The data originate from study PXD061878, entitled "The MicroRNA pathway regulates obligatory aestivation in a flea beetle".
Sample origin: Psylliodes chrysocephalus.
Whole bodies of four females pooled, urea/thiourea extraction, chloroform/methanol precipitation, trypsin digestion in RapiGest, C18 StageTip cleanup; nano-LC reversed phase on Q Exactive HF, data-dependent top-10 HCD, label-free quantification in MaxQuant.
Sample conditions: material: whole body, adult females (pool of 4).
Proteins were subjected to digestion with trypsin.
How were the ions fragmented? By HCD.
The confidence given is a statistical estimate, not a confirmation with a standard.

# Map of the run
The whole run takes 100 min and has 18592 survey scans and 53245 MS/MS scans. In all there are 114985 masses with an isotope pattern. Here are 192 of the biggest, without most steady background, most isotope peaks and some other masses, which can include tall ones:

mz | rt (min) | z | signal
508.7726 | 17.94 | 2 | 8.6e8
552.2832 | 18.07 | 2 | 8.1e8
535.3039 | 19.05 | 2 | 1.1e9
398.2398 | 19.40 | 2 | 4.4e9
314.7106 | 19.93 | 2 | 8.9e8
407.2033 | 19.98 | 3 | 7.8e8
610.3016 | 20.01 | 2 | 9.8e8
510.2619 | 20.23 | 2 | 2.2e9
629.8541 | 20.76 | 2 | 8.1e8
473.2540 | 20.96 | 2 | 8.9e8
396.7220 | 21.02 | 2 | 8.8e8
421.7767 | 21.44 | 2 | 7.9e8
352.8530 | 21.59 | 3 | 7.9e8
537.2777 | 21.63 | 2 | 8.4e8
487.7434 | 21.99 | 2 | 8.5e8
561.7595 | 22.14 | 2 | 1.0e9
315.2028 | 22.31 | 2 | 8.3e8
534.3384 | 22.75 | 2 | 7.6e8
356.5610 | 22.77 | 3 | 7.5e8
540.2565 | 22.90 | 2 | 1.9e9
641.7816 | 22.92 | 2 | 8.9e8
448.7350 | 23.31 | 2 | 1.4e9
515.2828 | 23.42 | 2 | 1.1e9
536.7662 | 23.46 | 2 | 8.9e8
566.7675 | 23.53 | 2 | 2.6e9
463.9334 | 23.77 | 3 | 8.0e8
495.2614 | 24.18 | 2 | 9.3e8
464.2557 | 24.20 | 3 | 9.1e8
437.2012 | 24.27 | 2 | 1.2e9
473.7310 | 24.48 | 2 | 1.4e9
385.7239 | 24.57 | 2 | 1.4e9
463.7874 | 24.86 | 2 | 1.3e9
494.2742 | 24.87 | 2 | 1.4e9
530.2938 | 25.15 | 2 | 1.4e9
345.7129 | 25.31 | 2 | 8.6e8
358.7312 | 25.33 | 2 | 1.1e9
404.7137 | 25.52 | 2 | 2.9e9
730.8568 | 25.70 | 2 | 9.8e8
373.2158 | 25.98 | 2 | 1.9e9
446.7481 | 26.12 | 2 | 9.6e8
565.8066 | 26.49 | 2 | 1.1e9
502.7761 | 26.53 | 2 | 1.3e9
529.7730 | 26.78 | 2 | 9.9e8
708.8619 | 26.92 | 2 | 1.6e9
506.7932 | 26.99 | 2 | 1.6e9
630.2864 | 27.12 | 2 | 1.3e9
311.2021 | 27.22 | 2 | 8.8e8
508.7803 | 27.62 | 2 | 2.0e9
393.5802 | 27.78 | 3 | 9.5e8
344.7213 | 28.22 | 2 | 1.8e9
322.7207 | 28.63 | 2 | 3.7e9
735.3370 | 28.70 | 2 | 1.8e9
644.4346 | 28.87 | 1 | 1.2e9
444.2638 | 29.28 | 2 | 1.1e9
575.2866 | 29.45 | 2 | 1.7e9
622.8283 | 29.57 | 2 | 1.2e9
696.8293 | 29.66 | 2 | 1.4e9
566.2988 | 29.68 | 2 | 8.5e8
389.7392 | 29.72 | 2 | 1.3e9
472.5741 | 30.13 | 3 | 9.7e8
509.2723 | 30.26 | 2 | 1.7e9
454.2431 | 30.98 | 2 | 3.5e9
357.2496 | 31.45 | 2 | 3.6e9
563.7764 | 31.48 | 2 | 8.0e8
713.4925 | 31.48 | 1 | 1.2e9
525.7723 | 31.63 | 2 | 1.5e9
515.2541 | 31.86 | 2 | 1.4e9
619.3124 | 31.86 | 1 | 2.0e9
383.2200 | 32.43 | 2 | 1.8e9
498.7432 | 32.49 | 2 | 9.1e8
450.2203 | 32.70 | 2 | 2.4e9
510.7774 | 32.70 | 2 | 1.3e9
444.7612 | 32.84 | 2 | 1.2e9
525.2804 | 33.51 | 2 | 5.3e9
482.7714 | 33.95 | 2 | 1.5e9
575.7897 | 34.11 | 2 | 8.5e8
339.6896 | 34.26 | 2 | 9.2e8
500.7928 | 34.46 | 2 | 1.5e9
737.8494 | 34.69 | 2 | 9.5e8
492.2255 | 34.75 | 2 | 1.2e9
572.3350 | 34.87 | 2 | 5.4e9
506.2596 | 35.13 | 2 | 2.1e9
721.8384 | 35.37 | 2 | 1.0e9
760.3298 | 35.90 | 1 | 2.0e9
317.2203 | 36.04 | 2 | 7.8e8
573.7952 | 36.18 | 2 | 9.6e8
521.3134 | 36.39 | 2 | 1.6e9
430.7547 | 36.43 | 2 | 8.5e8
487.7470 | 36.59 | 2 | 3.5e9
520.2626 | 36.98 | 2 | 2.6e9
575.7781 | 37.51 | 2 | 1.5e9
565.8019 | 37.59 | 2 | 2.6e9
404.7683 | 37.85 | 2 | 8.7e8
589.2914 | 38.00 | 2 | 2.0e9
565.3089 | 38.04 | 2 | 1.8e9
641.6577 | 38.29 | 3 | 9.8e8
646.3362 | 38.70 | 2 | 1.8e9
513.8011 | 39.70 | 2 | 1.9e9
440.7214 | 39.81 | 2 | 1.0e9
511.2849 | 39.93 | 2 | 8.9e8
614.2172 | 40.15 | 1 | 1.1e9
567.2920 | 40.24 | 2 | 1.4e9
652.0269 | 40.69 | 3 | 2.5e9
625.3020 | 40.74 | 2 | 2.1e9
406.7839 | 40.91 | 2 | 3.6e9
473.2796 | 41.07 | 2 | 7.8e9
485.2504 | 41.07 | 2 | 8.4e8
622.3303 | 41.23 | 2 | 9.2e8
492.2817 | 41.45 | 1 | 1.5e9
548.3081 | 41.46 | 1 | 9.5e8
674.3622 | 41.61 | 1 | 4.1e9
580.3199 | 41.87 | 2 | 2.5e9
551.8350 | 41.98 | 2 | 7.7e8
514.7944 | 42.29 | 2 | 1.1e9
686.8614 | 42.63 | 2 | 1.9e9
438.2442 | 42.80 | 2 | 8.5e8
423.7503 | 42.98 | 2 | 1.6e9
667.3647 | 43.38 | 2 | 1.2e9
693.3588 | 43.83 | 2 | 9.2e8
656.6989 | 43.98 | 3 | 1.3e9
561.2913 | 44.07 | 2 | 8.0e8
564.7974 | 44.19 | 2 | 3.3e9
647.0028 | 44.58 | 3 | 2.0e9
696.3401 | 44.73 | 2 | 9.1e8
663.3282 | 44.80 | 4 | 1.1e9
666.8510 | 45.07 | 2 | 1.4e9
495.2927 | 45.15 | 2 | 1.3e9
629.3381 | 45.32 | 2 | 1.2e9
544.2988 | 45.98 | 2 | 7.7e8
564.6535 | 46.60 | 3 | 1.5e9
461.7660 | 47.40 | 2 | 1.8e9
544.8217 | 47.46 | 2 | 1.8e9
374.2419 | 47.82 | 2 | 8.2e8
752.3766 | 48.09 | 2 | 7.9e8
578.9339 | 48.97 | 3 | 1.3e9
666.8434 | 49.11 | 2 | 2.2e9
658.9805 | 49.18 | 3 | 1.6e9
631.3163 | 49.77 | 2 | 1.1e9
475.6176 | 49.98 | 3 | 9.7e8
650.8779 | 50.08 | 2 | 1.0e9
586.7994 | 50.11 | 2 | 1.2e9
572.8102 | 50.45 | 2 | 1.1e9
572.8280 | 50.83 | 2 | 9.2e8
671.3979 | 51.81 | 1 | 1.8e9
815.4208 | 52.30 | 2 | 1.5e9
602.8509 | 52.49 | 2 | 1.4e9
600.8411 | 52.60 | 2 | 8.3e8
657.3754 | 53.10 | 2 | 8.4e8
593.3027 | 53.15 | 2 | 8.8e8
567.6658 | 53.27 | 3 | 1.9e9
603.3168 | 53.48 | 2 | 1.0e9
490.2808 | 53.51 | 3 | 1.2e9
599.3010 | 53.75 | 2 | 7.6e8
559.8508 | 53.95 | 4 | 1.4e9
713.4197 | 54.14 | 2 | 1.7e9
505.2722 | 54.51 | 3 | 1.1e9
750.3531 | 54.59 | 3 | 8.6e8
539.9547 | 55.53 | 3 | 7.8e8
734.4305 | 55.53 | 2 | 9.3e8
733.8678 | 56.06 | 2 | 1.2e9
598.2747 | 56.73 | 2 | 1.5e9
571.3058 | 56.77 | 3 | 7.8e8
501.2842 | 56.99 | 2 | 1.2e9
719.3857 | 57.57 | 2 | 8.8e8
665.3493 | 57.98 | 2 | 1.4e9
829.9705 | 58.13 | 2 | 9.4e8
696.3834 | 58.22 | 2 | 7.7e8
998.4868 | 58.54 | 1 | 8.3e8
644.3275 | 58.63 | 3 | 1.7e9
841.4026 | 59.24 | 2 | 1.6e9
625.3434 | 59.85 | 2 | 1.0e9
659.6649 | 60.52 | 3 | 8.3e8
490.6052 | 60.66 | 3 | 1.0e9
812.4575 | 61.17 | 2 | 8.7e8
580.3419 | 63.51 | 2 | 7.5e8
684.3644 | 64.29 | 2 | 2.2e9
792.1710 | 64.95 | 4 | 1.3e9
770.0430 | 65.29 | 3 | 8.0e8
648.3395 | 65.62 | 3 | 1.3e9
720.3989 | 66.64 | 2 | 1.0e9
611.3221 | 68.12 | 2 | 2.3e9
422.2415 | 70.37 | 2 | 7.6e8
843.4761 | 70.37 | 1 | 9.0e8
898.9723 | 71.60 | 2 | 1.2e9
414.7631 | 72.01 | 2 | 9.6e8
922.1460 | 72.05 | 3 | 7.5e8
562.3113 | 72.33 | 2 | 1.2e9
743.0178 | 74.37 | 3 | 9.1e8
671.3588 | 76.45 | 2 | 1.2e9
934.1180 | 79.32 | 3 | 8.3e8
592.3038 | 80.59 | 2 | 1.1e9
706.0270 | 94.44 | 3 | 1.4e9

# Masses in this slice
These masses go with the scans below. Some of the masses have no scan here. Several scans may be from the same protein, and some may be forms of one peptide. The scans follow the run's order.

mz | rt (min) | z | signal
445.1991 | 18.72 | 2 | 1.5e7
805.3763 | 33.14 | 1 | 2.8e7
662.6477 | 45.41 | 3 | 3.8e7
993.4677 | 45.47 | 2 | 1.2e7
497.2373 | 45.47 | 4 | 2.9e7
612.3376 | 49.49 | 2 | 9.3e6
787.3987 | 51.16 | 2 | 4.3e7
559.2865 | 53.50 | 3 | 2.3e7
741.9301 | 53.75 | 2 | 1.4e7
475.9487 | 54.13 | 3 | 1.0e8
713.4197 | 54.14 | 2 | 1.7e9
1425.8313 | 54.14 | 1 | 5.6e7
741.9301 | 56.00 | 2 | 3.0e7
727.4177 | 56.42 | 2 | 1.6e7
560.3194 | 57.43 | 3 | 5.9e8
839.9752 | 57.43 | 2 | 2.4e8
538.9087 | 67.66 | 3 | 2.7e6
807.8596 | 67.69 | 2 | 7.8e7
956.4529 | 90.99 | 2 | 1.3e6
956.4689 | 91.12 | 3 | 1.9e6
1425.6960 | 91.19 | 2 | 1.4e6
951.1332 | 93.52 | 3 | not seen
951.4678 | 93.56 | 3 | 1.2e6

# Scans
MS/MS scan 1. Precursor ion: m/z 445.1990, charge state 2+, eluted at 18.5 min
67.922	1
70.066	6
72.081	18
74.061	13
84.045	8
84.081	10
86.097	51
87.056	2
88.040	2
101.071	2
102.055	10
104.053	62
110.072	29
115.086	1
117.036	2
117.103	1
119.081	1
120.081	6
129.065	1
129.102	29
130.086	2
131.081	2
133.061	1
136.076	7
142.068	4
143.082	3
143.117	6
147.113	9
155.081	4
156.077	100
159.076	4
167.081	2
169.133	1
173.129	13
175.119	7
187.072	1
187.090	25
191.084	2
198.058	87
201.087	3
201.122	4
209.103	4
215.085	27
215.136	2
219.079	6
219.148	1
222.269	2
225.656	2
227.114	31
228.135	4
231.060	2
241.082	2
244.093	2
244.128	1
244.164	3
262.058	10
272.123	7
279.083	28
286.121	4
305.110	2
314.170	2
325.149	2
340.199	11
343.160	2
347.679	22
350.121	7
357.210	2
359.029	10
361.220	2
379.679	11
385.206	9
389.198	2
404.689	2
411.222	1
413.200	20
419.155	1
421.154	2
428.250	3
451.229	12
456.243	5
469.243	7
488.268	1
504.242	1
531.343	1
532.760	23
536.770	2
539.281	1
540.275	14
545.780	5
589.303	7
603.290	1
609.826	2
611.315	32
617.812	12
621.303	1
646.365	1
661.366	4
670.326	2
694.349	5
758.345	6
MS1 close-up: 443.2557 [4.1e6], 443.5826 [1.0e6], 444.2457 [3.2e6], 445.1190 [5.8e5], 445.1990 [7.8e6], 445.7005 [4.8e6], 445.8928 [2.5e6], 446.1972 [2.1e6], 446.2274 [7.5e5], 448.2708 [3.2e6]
What each peak is: 156.077 -> y1; 227.114 -> y2; 340.199 -> y3; 469.243 -> y4; 540.275 -> y5; 611.315 -> y6; 758.345 -> y7; 379.679 -> y7^2+; 279.083 -> b2; 350.121 -> b3; 421.154 -> b4; 209.103 -> y2-18; 451.229 -> y4-18; 694.349 -> y7-64; 347.679 -> y7-64^2+; 215.085 -> b2-64; 286.121 -> b3-64; 670.326 -> b7-64; 413.200 -> parent-64^2+; 115.086 -> int(AA-28); 143.082 -> int(AA); 191.084 -> int(M[Oxidation]A-28); 201.087 -> int(AE); 219.079 -> int(M[Oxidation]A); 272.123 -> int(AAE); 314.170 -> int(AEL); 385.206 -> int(AAEL); 84.045 -> immonium E-18; 86.097 -> immonium L/I; 102.055 -> immonium E; 104.053 -> immonium M; 110.072 -> immonium H
Peptide: MM[Oxidation]AAELAH, very high, 98%
From: Myosin light chain alkali (PSYICH_LOCUS12988, A0A9P0GK47)

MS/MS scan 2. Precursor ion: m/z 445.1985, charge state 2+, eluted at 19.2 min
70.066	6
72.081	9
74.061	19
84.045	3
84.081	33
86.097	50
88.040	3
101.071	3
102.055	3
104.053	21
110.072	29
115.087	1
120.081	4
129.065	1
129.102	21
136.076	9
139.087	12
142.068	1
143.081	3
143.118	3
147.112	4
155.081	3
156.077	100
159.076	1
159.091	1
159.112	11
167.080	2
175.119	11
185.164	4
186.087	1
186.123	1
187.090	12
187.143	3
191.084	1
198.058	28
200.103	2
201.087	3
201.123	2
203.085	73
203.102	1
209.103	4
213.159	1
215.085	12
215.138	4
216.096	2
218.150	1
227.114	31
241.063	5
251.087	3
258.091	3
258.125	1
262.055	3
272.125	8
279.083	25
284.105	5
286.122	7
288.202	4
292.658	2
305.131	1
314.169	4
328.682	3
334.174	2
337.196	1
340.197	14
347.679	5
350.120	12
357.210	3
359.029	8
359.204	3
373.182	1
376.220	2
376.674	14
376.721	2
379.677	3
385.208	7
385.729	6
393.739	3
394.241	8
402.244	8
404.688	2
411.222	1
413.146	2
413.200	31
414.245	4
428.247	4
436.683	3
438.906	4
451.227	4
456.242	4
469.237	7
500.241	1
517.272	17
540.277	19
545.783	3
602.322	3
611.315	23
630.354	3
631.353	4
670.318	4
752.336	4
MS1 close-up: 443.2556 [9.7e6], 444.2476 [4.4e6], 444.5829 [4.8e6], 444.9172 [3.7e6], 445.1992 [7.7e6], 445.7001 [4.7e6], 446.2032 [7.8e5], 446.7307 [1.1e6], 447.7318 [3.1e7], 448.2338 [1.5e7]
Same precursor as scan 1. Shared peaks include that scan's b3, y1, y2, y3, y4, y5, y6 and y7^2+.
What each peak is: 156.077 -> y1; 227.114 -> y2; 340.197 -> y3; 469.237 -> y4; 540.277 -> y5; 611.315 -> y6; 379.677 -> y7^2+; 279.083 -> b2; 350.120 -> b3; 209.103 -> y2-18; 451.227 -> y4-18; 347.679 -> y7-64^2+; 215.085 -> b2-64; 286.122 -> b3-64; 670.318 -> b7-64; 251.087 -> a2; 413.200 -> parent-64^2+; 436.683 -> parent-17^2+; 272.125 -> int(AAE); 314.169 -> int(AEL); 385.208 -> int(AAEL); 84.045 -> immonium E-18; 86.097 -> immonium L/I; 102.055 -> immonium E; 104.053 -> immonium M; 110.072 -> immonium H
Peptide: MM[Oxidation]AAELAH, high, 85% / M[Oxidation]MAAELAH, very low, 15%
Too few site-determining ions to place the modification firmly.
From: Myosin light chain alkali (PSYICH_LOCUS12988, A0A9P0GK47)

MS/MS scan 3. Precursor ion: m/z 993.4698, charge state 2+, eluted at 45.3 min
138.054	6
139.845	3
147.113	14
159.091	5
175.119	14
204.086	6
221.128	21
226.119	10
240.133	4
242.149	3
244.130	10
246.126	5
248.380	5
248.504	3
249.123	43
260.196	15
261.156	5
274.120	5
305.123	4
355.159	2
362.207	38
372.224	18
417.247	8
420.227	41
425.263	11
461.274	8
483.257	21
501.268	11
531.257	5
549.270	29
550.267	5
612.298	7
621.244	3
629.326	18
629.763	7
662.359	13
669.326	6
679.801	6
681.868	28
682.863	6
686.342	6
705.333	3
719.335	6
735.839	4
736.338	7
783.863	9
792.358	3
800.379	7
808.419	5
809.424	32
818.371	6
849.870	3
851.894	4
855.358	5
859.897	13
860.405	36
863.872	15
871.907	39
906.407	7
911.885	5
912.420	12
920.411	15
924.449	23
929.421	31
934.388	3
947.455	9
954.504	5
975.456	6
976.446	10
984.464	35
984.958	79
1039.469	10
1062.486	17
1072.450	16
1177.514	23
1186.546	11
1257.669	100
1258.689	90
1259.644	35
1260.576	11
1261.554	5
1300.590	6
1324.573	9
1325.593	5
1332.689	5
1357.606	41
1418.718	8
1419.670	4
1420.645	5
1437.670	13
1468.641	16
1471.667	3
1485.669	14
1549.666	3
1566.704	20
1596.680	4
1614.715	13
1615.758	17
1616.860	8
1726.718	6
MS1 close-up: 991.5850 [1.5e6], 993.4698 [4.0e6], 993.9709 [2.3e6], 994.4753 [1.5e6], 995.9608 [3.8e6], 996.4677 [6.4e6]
What each peak is: 147.113 -> y1; 260.196 -> y2; 420.227 -> y3; 549.270 -> y4; 662.359 -> y5; 809.424 -> y6; 924.449 -> y7; 1039.469 -> y8; 1186.546 -> y9; 1300.590 -> y10; 1357.606 -> y11; 1485.669 -> y12; 1614.715 -> y13; 871.907 -> y14^2+; 929.421 -> y15^2+; 244.130 -> b2; 372.224 -> b3; 501.268 -> b4; 629.326 -> b5; 686.342 -> b6; 947.455 -> b8; 1062.486 -> b9; 1177.514 -> b10; 1324.573 -> b11; 1437.670 -> b12; 719.335 -> b12^2+; 1566.704 -> b13; 783.863 -> b13^2+; 863.872 -> b14^2+; 920.411 -> b15^2+; 531.257 -> y4-18; 1468.641 -> y12-17; 226.119 -> b2-18; 483.257 -> b4-18; 612.298 -> b5-17; 669.326 -> b6-17; 1419.670 -> b12-18; 1420.645 -> b12-17; 1549.666 -> b13-17; 855.358 -> b14-17^2+; 984.464 -> parent-18^2+; 984.958 -> parent-17^2+; 246.126 -> int(C[Carbamidomethyl]L-28); 274.120 -> int(C[Carbamidomethyl]L)
Peptide: KDKEQGNFDDFLEC[Carbamidomethyl]LK, very high, 99%
From: Myosin light chain alkali (PSYICH_LOCUS12988, A0A9P0GK47)

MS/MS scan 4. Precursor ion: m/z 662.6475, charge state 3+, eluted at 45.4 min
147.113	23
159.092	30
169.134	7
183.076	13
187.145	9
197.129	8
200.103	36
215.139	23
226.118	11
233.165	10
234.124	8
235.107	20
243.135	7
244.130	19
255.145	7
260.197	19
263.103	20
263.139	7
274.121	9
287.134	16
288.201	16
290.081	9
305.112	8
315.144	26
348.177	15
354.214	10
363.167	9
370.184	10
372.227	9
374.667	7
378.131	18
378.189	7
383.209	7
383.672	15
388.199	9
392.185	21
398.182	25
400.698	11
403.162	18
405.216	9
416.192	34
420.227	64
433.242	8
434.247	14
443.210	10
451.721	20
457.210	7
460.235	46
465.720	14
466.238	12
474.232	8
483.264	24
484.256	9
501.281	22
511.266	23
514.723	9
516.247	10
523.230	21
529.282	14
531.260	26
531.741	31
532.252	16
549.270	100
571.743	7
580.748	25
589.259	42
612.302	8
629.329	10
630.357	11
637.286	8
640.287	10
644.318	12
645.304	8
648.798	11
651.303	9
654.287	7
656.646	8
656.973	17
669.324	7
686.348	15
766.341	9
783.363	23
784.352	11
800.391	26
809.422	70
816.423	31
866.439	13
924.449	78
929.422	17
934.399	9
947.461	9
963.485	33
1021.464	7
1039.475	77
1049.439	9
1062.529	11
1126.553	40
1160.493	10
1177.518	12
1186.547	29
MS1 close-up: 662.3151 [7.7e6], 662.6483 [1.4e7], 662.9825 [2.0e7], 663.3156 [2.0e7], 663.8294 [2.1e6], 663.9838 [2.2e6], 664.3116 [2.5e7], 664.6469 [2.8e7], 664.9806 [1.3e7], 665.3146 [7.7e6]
Same neutral mass as scan 3, in a different charge state and at about the same time. Recurring here: scan 3's y2, y3, y4, y6, y7, y8, y9 and y15^2+.
What each peak is: 147.113 -> y1; 260.197 -> y2; 420.227 -> y3; 549.270 -> y4; 809.422 -> y6; 405.216 -> y6^2+; 924.449 -> y7; 1039.475 -> y8; 1186.547 -> y9; 929.422 -> y15^2+; 244.130 -> b2; 372.227 -> b3; 629.329 -> b5; 686.348 -> b6; 800.391 -> b7; 400.698 -> b7^2+; 947.461 -> b8; 474.232 -> b8^2+; 531.741 -> b9^2+; 1177.518 -> b10; 589.259 -> b10^2+; 531.260 -> y4-18; 1021.464 -> y8-18; 226.118 -> b2-18; 354.214 -> b3-18; 612.302 -> b5-17; 669.324 -> b6-17; 783.363 -> b7-17; 392.185 -> b7-17^2+; 465.720 -> b8-17^2+; 523.230 -> b9-17^2+; 1160.493 -> b10-17; 580.748 -> b10-17^2+; 654.287 -> b11-17^2+; 656.646 -> parent-18^3+; 656.973 -> parent-17^3+; 215.139 -> int(LE-28); 235.107 -> int(FD-28); 243.135 -> int(LE); 263.103 -> int(FD); 274.121 -> int(C[Carbamidomethyl]L); 290.081 -> int(EC[Carbamidomethyl]); 378.131 -> int(FDD); 403.162 -> int(LEC[Carbamidomethyl]); 516.247 -> int(LEC[Carbamidomethyl]L)
Peptide: KDKEQGNFDDFLEC[Carbamidomethyl]LK, very high, 99%
From: Myosin light chain alkali (PSYICH_LOCUS12988, A0A9P0GK47)

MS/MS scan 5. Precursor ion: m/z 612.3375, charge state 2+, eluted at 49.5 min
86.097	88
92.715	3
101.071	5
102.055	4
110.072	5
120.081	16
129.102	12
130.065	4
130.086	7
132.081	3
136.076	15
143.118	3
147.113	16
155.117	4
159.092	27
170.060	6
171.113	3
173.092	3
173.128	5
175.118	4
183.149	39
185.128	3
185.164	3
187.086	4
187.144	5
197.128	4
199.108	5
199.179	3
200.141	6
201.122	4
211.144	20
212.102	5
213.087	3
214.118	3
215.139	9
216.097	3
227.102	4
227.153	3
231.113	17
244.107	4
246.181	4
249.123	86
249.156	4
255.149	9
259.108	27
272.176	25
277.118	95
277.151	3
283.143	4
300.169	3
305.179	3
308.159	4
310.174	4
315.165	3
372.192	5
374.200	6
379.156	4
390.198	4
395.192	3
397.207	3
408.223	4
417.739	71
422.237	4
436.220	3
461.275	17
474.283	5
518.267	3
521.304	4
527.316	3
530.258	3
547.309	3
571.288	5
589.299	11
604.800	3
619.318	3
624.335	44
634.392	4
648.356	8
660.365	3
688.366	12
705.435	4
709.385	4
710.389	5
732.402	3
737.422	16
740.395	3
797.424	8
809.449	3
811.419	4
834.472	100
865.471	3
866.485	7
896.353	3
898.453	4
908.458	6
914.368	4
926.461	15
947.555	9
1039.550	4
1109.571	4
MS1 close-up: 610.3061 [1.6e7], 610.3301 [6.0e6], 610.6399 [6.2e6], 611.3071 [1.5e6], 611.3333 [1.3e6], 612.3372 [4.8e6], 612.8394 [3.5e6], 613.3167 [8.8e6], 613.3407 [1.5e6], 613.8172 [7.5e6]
What each peak is: 147.113 -> y1; 246.181 -> y2; 461.275 -> y4; 624.335 -> y5; 737.422 -> y6; 834.472 -> y7; 417.739 -> y7^2+; 947.555 -> y8; 474.283 -> y8^2+; 277.118 -> b2; 390.198 -> b3; 129.102 -> y1-18; 130.086 -> y1-17; 259.108 -> b2-18; 372.192 -> b3-18; 102.055 -> a1; 249.123 -> a2; 183.149 -> int(LP-28); 211.144 -> int(LP); 216.097 -> int(SQ); 315.165 -> int(SQV); 589.299 -> int(PIYSQ); 688.366 -> int(PIYSQV); 86.097 -> immonium L/I; 101.071 -> immonium Q; 120.081 -> immonium F; 136.076 -> immonium Y
Peptide: EFLPIYSQVK, very high, 99%
From: Myosin light chain alkali (PSYICH_LOCUS12988, A0A9P0GK47)

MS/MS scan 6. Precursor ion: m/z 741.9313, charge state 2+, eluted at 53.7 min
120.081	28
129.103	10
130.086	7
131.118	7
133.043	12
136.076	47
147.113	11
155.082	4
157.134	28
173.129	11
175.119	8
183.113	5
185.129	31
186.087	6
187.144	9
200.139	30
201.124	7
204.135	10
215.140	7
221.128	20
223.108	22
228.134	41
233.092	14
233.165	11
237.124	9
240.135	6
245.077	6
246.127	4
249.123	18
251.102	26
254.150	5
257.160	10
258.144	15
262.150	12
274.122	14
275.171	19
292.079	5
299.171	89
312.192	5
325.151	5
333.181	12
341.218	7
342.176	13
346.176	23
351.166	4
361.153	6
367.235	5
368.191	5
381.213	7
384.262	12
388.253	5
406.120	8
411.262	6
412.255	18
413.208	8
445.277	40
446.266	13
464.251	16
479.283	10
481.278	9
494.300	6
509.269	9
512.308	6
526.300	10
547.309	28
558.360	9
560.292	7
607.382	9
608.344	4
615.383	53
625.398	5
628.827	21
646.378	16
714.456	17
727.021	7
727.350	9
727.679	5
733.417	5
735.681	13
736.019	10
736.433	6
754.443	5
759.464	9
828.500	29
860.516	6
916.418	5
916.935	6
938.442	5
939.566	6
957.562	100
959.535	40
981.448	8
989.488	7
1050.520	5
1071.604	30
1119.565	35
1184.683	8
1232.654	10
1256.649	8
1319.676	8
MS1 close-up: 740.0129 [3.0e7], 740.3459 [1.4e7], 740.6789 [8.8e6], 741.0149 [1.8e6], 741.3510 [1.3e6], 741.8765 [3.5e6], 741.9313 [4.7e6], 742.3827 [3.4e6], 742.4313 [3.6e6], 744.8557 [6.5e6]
What each peak is: 147.113 -> y1; 333.181 -> y2; 446.266 -> y3; 547.309 -> y4; 646.378 -> y5; 759.464 -> y6; 860.516 -> y7; 957.562 -> y8; 479.283 -> y8^2+; 1071.604 -> y9; 1184.683 -> y10; 185.129 -> b2; 299.171 -> b3; 412.255 -> b4; 526.300 -> b5; 129.103 -> y1-18; 130.086 -> y1-17; 939.566 -> y8-18; 509.269 -> b5-17; 157.134 -> a2; 384.262 -> a4; 733.417 -> parent-17^2+; 312.192 -> int(PTL); 341.218 -> int(LNL); 342.176 -> int(NLN); 411.262 -> int(PTLV); 512.308 -> int(PTLVT)
Peptide: ALNLNPTLVTIE[Carbamidomethyl]K, moderate, 70%
From: Myosin light chain alkali (PSYICH_LOCUS12988, A0A9P0GK47), if the peptide is right

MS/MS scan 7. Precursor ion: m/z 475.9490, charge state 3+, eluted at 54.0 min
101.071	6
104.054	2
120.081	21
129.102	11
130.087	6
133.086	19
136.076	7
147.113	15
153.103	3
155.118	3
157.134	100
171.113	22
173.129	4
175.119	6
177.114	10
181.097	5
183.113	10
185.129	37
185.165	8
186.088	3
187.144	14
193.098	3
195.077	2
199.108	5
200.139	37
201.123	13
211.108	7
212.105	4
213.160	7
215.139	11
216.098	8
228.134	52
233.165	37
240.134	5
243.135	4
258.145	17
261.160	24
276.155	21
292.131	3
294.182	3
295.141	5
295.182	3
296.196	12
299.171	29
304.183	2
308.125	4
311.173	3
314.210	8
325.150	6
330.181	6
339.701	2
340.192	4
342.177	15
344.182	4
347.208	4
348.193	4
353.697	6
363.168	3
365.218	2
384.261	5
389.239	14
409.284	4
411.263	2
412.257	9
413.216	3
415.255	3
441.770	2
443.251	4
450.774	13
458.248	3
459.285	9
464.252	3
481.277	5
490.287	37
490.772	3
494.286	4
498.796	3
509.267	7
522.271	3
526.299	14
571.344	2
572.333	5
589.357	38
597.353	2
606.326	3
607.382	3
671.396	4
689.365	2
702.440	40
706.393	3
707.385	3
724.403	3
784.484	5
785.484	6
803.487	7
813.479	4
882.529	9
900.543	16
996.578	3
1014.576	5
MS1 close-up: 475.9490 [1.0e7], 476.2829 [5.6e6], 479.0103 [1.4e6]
What each peak is: 147.113 -> y1; 276.155 -> y2; 389.239 -> y3; 490.287 -> y4; 589.357 -> y5; 295.182 -> y5^2+; 702.440 -> y6; 803.487 -> y7; 900.543 -> y8; 450.774 -> y8^2+; 1014.576 -> y9; 185.129 -> b2; 299.171 -> b3; 412.257 -> b4; 526.299 -> b5; 724.403 -> b7; 129.102 -> y1-18; 130.087 -> y1-17; 258.145 -> y2-18; 571.344 -> y5-18; 572.333 -> y5-17; 785.484 -> y7-18; 882.529 -> y8-18; 441.770 -> y8-18^2+; 996.578 -> y9-18; 509.267 -> b5-17; 606.326 -> b6-17; 706.393 -> b7-18; 157.134 -> a2; 384.261 -> a4; 171.113 -> int(PT-28); 173.129 -> int(VT-28); 181.097 -> int(PT-18); 183.113 -> int(VT-18); 185.165 -> int(LV-28); 187.144 -> int(TL-28); 199.108 -> int(PT); 200.139 -> int(LN-28); 201.123 -> int(VT); 212.105 -> int(NP); 213.160 -> int(LV); 215.139 -> int(TL); 228.134 -> int(LN); 243.135 -> int(IE); 296.196 -> int(TLV-18); 314.210 -> int(TLV); 342.177 -> int(NLN); 344.182 -> int(TIE); 411.263 -> int(PTLV); 415.255 -> int(TLVT); 443.251 -> int(VTIE)
Peptide: ALNLNPTLVTIEK, very high, 99%
From: Myosin light chain alkali (PSYICH_LOCUS12988, A0A9P0GK47)

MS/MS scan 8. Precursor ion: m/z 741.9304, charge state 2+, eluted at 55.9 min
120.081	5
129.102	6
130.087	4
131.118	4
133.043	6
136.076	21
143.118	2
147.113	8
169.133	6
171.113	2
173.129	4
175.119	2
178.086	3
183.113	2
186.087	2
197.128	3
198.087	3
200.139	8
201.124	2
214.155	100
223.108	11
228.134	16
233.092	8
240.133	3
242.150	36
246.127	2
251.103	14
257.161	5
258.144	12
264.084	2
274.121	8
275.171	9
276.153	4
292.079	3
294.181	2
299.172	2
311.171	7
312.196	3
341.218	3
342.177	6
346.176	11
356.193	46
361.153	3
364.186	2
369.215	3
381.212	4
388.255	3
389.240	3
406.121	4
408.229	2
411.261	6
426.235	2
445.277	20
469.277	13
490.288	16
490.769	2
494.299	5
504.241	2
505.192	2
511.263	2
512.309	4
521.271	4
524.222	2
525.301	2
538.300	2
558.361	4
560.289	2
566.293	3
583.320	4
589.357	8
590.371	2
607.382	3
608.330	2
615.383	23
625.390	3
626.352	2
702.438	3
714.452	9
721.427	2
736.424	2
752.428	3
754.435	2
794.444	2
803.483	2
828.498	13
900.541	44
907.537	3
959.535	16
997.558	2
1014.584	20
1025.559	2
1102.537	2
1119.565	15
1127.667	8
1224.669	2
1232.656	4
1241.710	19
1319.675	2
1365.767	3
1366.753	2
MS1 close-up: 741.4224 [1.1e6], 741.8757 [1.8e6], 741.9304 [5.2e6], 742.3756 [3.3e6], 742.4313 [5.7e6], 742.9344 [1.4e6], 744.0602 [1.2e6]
Relative to scan 7, the neutral mass is about 57.02 Da heavier. The peaks in common include that scan's y2, y3, y4, y5, y6, y7, y8 and y9. Moved by the same mass: scan 7's b2 to 242.150, b3 to 356.193, b4 to 469.277, b5 to 583.320.
What each peak is: 147.113 -> y1; 276.153 -> y2; 389.240 -> y3; 490.288 -> y4; 589.357 -> y5; 702.438 -> y6; 803.483 -> y7; 900.541 -> y8; 1014.584 -> y9; 1127.667 -> y10; 1241.710 -> y11; 242.150 -> b2; 356.193 -> b3; 469.277 -> b4; 583.320 -> b5; 129.102 -> y1-18; 130.087 -> y1-17; 258.144 -> y2-18; 997.558 -> y9-17; 566.293 -> b5-17; 214.155 -> a2; 173.129 -> int(VT-28); 183.113 -> int(VT-18); 200.139 -> int(LN-28); 201.124 -> int(VT); 228.134 -> int(LN); 341.218 -> int(LNL); 342.177 -> int(NLN); 411.261 -> int(PTLV); 426.235 -> int(LNPT); 512.309 -> int(PTLVT); 625.390 -> int(PTLVTI)
Peptide: [Carbamidomethyl]-ALNLNPTLVTIEK, moderate, 70%
From: Myosin light chain alkali (PSYICH_LOCUS12988, A0A9P0GK47), if the peptide is right

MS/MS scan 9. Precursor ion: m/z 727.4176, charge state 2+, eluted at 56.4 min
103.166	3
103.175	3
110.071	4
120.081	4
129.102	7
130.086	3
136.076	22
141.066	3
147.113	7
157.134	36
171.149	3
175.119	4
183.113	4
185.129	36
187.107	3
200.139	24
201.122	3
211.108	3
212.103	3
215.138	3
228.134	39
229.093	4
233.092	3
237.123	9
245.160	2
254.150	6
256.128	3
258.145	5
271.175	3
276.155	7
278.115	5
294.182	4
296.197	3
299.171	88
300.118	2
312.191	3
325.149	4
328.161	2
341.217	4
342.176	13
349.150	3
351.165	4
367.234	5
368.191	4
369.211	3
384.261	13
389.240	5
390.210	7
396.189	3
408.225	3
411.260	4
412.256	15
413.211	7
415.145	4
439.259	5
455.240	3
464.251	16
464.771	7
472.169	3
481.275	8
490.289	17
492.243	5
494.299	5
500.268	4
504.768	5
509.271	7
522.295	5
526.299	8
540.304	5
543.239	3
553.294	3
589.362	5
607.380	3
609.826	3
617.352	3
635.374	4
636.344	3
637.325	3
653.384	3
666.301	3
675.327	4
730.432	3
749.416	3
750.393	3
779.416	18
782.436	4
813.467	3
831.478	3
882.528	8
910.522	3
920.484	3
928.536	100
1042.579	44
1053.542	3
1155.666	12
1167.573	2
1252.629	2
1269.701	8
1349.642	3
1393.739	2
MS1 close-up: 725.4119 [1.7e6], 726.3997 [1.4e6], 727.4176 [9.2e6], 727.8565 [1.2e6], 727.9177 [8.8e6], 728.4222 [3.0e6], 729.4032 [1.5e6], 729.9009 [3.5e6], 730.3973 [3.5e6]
Against scan 7, this peptide measures about 28.00 Da heavier. Shared peaks include scan 7's b3, b4, b5, y1, y2, y3, y4 and y5. Moved by the same mass, divided by the ion's charge: that scan's y7 to 831.478, y8 to 928.536, y8^2+ to 464.771, y9 to 1042.579.
What each peak is: 147.113 -> y1; 276.155 -> y2; 389.240 -> y3; 490.289 -> y4; 589.362 -> y5; 831.478 -> y7; 928.536 -> y8; 464.771 -> y8^2+; 1042.579 -> y9; 1155.666 -> y10; 1269.701 -> y11; 185.129 -> b2; 299.171 -> b3; 412.256 -> b4; 526.299 -> b5; 129.102 -> y1-18; 130.086 -> y1-17; 258.145 -> y2-18; 813.467 -> y7-18; 910.522 -> y8-18; 509.271 -> b5-17; 157.134 -> a2; 271.175 -> a3; 384.261 -> a4; 183.113 -> int(VT-18); 200.139 -> int(LN-28); 201.122 -> int(VT); 212.103 -> int(NP); 215.138 -> int(TI); 228.134 -> int(LN); 341.217 -> int(LNL); 342.176 -> int(NLN); 439.259 -> int(PT[Formyl]LV); 540.304 -> int(PT[Formyl]LVT); 653.384 -> int(PT[Formyl]LVTI)
Peptide: ALNLNPT[Formyl]LVTIEK, low, 50% / ALNLNPTLVT[Formyl]IEK, very low, 15%
Too few site-determining ions to place the modification firmly.
From: Myosin light chain alkali (PSYICH_LOCUS12988, A0A9P0GK47), if the peptide is right

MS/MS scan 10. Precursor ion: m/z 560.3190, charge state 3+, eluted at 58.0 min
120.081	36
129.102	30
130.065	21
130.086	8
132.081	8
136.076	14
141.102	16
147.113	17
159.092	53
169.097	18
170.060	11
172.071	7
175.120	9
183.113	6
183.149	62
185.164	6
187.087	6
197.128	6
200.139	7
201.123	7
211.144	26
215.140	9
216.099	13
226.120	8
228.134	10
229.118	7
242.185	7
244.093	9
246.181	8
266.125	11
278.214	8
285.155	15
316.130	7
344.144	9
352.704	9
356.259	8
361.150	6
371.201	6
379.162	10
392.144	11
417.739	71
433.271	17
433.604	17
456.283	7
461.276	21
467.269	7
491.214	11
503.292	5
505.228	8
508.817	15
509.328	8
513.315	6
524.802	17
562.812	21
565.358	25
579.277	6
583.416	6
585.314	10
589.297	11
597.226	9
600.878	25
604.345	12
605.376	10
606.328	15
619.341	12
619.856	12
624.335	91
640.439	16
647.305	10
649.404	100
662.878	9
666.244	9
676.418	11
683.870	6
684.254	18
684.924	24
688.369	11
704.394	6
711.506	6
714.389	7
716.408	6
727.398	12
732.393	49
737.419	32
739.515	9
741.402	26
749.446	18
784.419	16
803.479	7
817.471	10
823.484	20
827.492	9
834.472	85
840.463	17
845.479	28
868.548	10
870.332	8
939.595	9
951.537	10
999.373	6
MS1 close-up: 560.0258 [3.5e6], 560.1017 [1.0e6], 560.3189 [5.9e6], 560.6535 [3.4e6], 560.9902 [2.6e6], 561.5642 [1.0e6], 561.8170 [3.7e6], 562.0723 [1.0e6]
Against scan 5, this peptide measures about 455.27 Da heavier. Shared peaks include that scan's y1, y2, y4, y5, y6, y7 and y7^2+. Moved by the same mass: scan 5's b2 to 732.393 (b6 here), b3 to 845.479 (b7 here).
What each peak is: 147.113 -> y1; 246.181 -> y2; 461.276 -> y4; 624.335 -> y5; 737.419 -> y6; 834.472 -> y7; 417.739 -> y7^2+; 242.185 -> b2; 456.283 -> b4; 732.393 -> b6; 845.479 -> b7; 129.102 -> y1-18; 130.086 -> y1-17; 606.328 -> y5-18; 714.389 -> b6-18; 704.394 -> a6; 344.144 -> int(VDE); 361.150 -> int(YSQ-18); 379.162 -> int(YSQ); 392.144 -> int(DEF); 491.214 -> int(VDEF); 505.228 -> int(DEFL); 589.297 -> int(PIYSQ); 688.369 -> int(PIYSQV); 120.081 -> immonium F; 136.076 -> immonium Y
Peptide: LKVDEFLPIYSQVK, very high, 99%
From: Myosin light chain alkali (PSYICH_LOCUS12988, A0A9P0GK47)

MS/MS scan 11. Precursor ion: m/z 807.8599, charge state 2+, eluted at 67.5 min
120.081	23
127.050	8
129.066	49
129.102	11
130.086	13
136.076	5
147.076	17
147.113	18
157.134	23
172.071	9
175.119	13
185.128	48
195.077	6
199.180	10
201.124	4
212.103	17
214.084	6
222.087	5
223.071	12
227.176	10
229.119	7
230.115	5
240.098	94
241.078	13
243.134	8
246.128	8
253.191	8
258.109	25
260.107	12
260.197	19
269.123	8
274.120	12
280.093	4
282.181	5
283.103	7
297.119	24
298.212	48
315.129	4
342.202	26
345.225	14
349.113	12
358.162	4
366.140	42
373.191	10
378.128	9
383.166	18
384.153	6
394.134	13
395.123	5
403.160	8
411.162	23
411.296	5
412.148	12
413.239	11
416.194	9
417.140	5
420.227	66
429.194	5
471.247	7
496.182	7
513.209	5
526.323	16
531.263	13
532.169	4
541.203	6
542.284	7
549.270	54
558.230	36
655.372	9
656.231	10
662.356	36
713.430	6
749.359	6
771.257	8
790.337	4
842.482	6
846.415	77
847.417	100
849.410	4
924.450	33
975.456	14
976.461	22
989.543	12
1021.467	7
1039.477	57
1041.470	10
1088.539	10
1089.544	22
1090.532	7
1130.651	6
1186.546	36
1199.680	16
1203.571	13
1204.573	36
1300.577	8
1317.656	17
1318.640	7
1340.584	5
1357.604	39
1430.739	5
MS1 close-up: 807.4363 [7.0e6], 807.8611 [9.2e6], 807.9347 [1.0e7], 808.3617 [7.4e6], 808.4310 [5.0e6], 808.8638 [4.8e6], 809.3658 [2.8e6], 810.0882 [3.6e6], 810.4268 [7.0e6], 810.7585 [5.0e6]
Relative to scan 4, this peptide measures about 371.22 Da lighter. Shared peaks include scan 4's y1, y2, y3, y4, y7, y8 and y9. Shifted by that mass: that scan's b5 to 258.109 (b2 here), b6 to 315.129 (b3 here).
What each peak is: 147.113 -> y1; 260.197 -> y2; 420.227 -> y3; 549.270 -> y4; 662.356 -> y5; 924.450 -> y7; 1039.477 -> y8; 1186.546 -> y9; 1300.577 -> y10; 1357.604 -> y11; 258.109 -> b2; 315.129 -> b3; 129.102 -> y1-18; 130.086 -> y1-17; 531.263 -> y4-18; 1021.467 -> y8-18; 1340.584 -> y11-17; 240.098 -> b2-18; 297.119 -> b3-18; 411.162 -> b4-18; 412.148 -> b4-17; 558.230 -> b5-18; 230.115 -> a2; 378.128 -> int(FDD); 120.081 -> immonium F
Peptide: EQGNFDDFLEC[Carbamidomethyl]LK, very high, 99%
From: Myosin light chain alkali (PSYICH_LOCUS12988, A0A9P0GK47)
Another precursor seems to contribute: AILLDLEPGTMDAVR (2+, m/z 807.43): 175.119 -> y1; 185.128 -> b2; 298.212 -> b3; 345.225 -> y3; 411.296 -> b4; 526.323 -> b5; 749.359 -> y7; 846.415 -> y8; 975.456 -> y9; 1088.539 -> y10; 1203.571 -> y11

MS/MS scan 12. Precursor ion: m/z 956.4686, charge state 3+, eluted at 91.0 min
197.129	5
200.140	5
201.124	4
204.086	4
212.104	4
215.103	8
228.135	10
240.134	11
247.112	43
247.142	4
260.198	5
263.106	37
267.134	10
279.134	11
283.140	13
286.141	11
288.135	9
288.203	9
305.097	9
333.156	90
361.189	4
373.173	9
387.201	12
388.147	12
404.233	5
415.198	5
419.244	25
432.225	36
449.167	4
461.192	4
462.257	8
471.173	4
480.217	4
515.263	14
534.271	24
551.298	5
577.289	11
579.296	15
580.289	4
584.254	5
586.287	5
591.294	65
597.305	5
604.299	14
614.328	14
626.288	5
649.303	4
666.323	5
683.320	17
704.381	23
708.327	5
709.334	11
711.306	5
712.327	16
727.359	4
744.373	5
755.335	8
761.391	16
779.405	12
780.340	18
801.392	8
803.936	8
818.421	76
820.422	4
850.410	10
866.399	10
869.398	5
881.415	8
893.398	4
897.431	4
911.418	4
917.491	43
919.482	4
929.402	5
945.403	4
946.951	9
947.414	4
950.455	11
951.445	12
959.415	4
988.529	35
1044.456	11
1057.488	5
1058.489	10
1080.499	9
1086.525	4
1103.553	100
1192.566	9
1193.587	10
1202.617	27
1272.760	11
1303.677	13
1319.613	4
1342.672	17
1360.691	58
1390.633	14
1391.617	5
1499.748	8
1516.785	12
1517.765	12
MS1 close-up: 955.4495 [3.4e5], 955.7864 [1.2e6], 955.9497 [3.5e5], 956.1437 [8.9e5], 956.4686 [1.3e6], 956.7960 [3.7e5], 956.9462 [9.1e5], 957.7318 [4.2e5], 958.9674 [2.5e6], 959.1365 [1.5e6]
What each peak is: 288.203 -> y2; 333.156 -> b3; 432.225 -> b4; 579.296 -> b5; 666.323 -> b6; 779.405 -> b7; 1057.488 -> b9; 1390.633 -> b12; 415.198 -> b4-17; 649.303 -> b6-17; 761.391 -> b7-18; 551.298 -> a5; 1058.489 -> b9 isotope
Peptide: ANFVFSIYDFEGVGTVDAVNLGDM[Oxidation]LR isolated at M+2, low, 60%
From: Myosin light chain alkali (PSYICH_LOCUS12988, A0A9P0GK47), if the peptide is right

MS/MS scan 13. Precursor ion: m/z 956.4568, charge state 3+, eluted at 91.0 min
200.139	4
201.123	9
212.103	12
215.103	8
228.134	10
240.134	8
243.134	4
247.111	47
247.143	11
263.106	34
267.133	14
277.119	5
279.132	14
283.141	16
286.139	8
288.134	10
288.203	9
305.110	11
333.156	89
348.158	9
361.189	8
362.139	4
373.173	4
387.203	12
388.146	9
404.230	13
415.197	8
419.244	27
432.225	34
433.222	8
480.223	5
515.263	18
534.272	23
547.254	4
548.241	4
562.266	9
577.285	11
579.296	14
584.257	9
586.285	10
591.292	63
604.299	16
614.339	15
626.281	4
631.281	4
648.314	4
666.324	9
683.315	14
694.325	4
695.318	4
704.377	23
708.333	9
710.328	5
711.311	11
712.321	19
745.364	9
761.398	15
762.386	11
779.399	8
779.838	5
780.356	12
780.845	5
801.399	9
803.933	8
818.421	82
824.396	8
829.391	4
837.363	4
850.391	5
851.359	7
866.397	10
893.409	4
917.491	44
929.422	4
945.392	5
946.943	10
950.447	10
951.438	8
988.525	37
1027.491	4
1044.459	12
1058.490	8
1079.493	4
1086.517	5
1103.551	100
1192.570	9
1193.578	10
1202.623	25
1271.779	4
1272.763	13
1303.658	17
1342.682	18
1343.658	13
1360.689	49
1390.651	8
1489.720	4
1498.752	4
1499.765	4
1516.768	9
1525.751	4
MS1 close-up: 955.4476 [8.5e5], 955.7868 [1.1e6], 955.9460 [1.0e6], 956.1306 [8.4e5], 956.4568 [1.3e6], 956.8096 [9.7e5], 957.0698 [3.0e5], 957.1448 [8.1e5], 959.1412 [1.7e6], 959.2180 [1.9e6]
What each peak is: 288.203 -> y2; 333.156 -> b3; 432.225 -> b4; 579.296 -> b5; 666.324 -> b6; 779.399 -> b7; 1390.651 -> b12; 1489.720 -> b13; 415.197 -> b4-17; 562.266 -> b5-17; 648.314 -> b6-18; 761.398 -> b7-18; 762.386 -> b7-17; 404.230 -> a4; 950.447 -> parent-17^3+
Peptide: ANFVFSIYDFEGVGTVDAVN[Deamidated]LGDM[Oxidation]LR isolated at M+1, low, 45%
From: Myosin light chain alkali (PSYICH_LOCUS12988, A0A9P0GK47), if the peptide is right

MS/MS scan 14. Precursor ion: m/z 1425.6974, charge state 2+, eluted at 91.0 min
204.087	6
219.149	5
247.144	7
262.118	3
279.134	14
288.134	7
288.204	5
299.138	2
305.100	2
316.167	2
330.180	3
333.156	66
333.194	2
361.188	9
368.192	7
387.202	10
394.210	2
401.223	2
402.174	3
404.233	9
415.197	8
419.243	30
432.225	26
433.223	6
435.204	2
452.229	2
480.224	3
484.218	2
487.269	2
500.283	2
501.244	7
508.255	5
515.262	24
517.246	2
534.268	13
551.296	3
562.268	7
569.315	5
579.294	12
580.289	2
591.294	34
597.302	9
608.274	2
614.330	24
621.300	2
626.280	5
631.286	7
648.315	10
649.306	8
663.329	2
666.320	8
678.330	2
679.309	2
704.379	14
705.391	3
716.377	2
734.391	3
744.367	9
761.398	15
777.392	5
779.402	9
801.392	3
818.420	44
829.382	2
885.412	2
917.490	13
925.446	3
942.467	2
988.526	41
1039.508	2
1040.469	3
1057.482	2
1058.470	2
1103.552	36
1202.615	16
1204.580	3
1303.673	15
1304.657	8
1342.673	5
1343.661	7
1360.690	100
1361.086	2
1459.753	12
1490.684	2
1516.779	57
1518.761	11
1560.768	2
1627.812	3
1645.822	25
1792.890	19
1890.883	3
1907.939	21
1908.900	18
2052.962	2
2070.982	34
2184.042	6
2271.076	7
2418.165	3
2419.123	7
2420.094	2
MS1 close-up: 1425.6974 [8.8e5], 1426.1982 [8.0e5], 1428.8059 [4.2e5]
What each peak is: 288.204 -> y2; 419.243 -> y3; 534.268 -> y4; 591.294 -> y5; 704.379 -> y6; 818.420 -> y7; 917.490 -> y8; 988.526 -> y9; 1103.552 -> y10; 1202.615 -> y11; 1303.673 -> y12; 1360.690 -> y13; 1459.753 -> y14; 1516.779 -> y15; 1645.822 -> y16; 1792.890 -> y17; 1907.939 -> y18; 2070.982 -> y19; 2184.042 -> y20; 2271.076 -> y21; 2418.165 -> y22; 333.156 -> b3; 432.225 -> b4; 579.294 -> b5; 666.320 -> b6; 779.402 -> b7; 942.467 -> b8; 1057.482 -> b9; 1204.580 -> b10; 517.246 -> y4-17; 801.392 -> y7-17; 1342.673 -> y13-18; 1343.661 -> y13-17; 1627.812 -> y16-18; 1890.883 -> y18-17; 2052.962 -> y19-18; 415.197 -> b4-17; 562.268 -> b5-17; 648.315 -> b6-18; 649.306 -> b6-17; 761.398 -> b7-18; 925.446 -> b8-17; 1039.508 -> b9-18; 1040.469 -> b9-17; 404.233 -> a4; 551.296 -> a5; 219.149 -> int(FV-28); 247.144 -> int(FV); 262.118 -> int(NF); 361.188 -> int(NFV); 394.210 -> int(FVF); 508.255 -> int(NFVF)
Peptide: ANFVFSIYDFEGVGTVDAVNLGDMLR isolated at M+1, very high, 99%
From: Myosin light chain alkali (PSYICH_LOCUS12988, A0A9P0GK47)

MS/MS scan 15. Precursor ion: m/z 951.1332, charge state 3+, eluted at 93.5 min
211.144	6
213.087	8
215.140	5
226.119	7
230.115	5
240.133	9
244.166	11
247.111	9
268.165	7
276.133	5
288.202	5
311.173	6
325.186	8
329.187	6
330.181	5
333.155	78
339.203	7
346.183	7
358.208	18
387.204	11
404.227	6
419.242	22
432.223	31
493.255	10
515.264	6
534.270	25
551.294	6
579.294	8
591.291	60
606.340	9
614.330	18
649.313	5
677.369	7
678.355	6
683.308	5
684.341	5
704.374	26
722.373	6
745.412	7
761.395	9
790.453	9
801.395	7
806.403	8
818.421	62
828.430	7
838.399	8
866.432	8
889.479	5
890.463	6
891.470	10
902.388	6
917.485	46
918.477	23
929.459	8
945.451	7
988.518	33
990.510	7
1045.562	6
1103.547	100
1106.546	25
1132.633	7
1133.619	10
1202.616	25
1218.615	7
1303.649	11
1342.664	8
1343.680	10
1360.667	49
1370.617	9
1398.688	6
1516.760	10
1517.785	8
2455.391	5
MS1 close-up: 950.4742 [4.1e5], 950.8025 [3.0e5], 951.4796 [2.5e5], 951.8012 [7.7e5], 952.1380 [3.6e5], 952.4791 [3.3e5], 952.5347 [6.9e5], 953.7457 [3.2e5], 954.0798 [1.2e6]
What each peak is: 288.202 -> y2; 419.242 -> y3; 534.270 -> y4; 591.291 -> y5; 704.374 -> y6; 818.421 -> y7; 917.485 -> y8; 988.518 -> y9; 1103.547 -> y10; 1202.616 -> y11; 1516.760 -> y15; 333.155 -> b3; 432.223 -> b4; 579.294 -> b5; 801.395 -> y7-17; 1342.664 -> y13-18; 945.451 -> y18-18^2+; 761.395 -> b7-18; 404.227 -> a4; 551.294 -> a5
Peptide: ANFVFSIYDFEGVGTVDAVNLGDMLR isolated at M+2, very high, 99%
From: Myosin light chain alkali (PSYICH_LOCUS12988, A0A9P0GK47)

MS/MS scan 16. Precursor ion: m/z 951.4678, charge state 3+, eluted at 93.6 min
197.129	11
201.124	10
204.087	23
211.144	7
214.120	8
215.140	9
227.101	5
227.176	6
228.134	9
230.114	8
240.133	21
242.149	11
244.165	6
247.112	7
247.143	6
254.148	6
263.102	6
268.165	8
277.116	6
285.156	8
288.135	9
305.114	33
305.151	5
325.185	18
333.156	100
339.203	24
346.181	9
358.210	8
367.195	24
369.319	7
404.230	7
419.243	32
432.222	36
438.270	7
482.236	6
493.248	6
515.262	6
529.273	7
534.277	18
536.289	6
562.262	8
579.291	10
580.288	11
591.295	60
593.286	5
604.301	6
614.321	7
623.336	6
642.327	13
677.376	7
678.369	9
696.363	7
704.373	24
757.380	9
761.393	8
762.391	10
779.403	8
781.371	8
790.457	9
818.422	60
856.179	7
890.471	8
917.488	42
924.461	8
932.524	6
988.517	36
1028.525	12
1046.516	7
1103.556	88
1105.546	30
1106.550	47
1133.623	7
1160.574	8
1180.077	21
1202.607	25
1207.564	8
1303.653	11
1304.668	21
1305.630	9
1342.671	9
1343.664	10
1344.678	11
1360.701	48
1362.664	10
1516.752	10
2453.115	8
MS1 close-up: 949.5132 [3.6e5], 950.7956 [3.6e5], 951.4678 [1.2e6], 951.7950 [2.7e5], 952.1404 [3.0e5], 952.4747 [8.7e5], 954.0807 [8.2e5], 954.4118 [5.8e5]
What each peak is: 419.243 -> y3; 534.277 -> y4; 591.295 -> y5; 704.373 -> y6; 818.422 -> y7; 917.488 -> y8; 988.517 -> y9; 1103.556 -> y10; 1202.607 -> y11; 1303.653 -> y12; 1360.701 -> y13; 1516.752 -> y15; 333.156 -> b3; 432.222 -> b4; 579.291 -> b5; 779.403 -> b7; 1342.671 -> y13-18; 1343.664 -> y13-17; 562.262 -> b5-17; 761.393 -> b7-18; 762.391 -> b7-17; 924.461 -> b8-18; 404.230 -> a4; 201.124 -> int(SI); 214.120 -> int(VN); 228.134 -> int(NL); 247.143 -> int(FV); 263.102 -> int(DF); 277.116 -> int(FE); 285.156 -> int(AVN); 1344.678 -> y13-17 isotope
Peptide: ANFVFSIYDFEGVGTVDAVNLGDMLR isolated at M+3, very high, 99%
From: Myosin light chain alkali (PSYICH_LOCUS12988, A0A9P0GK47)

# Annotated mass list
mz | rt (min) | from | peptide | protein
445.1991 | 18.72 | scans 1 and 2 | MM[Oxidation]AAELAH | Myosin light chain alkali (A0A9P0GK47)
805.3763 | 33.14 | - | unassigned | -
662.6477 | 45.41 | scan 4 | KDKEQGNFDDFLEC[Carbamidomethyl]LK | Myosin light chain alkali (A0A9P0GK47)
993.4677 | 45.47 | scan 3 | KDKEQGNFDDFLEC[Carbamidomethyl]LK | Myosin light chain alkali (A0A9P0GK47)
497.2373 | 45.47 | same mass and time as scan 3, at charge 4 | KDKEQGNFDDFLEC[Carbamidomethyl]LK | Myosin light chain alkali (A0A9P0GK47)
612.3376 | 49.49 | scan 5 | EFLPIYSQVK | Myosin light chain alkali (A0A9P0GK47)
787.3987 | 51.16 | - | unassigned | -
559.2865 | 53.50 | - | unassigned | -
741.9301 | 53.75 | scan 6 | ALNLNPTLVTIE[Carbamidomethyl]K (uncertain) | Myosin light chain alkali (A0A9P0GK47), if the peptide is right
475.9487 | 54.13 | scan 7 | ALNLNPTLVTIEK | Myosin light chain alkali (A0A9P0GK47)
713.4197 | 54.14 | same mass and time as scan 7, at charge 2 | ALNLNPTLVTIEK | Myosin light chain alkali (A0A9P0GK47)
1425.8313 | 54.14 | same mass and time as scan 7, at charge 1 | ALNLNPTLVTIEK | Myosin light chain alkali (A0A9P0GK47)
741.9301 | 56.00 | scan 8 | [Carbamidomethyl]-ALNLNPTLVTIEK (uncertain) | Myosin light chain alkali (A0A9P0GK47), if the peptide is right
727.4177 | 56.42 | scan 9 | ALNLNPT[Formyl]LVTIEK (uncertain) | Myosin light chain alkali (A0A9P0GK47), if the peptide is right
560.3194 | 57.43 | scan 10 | LKVDEFLPIYSQVK | Myosin light chain alkali (A0A9P0GK47)
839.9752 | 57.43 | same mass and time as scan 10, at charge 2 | LKVDEFLPIYSQVK | Myosin light chain alkali (A0A9P0GK47)
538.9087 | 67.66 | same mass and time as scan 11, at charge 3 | EQGNFDDFLEC[Carbamidomethyl]LK | Myosin light chain alkali (A0A9P0GK47)
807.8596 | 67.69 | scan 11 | EQGNFDDFLEC[Carbamidomethyl]LK | Myosin light chain alkali (A0A9P0GK47)
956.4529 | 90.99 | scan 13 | ANFVFSIYDFEGVGTVDAVN[Deamidated]LGDM[Oxidation]LR isolated at M+1 (only a guess) | Myosin light chain alkali (A0A9P0GK47), if the peptide is right
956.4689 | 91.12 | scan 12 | ANFVFSIYDFEGVGTVDAVNLGDM[Oxidation]LR isolated at M+2 (uncertain) | Myosin light chain alkali (A0A9P0GK47), if the peptide is right
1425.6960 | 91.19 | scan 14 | ANFVFSIYDFEGVGTVDAVNLGDMLR isolated at M+1 | Myosin light chain alkali (A0A9P0GK47)
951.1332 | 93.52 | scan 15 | ANFVFSIYDFEGVGTVDAVNLGDMLR isolated at M+2 | Myosin light chain alkali (A0A9P0GK47)
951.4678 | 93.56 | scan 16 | ANFVFSIYDFEGVGTVDAVNLGDMLR isolated at M+3 | Myosin light chain alkali (A0A9P0GK47)

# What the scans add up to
- Scans 1, 2, 3, 4, 5, 7, 10, 11, 14, 15 and 16: 7 peptides of Myosin light chain alkali (PSYICH_LOCUS12988, A0A9P0GK47). These scans cover residues 12-50, 62-91 and 101-108 of its 150 residues. Scans 6, 8, 9, 12 and 13 may belong here too.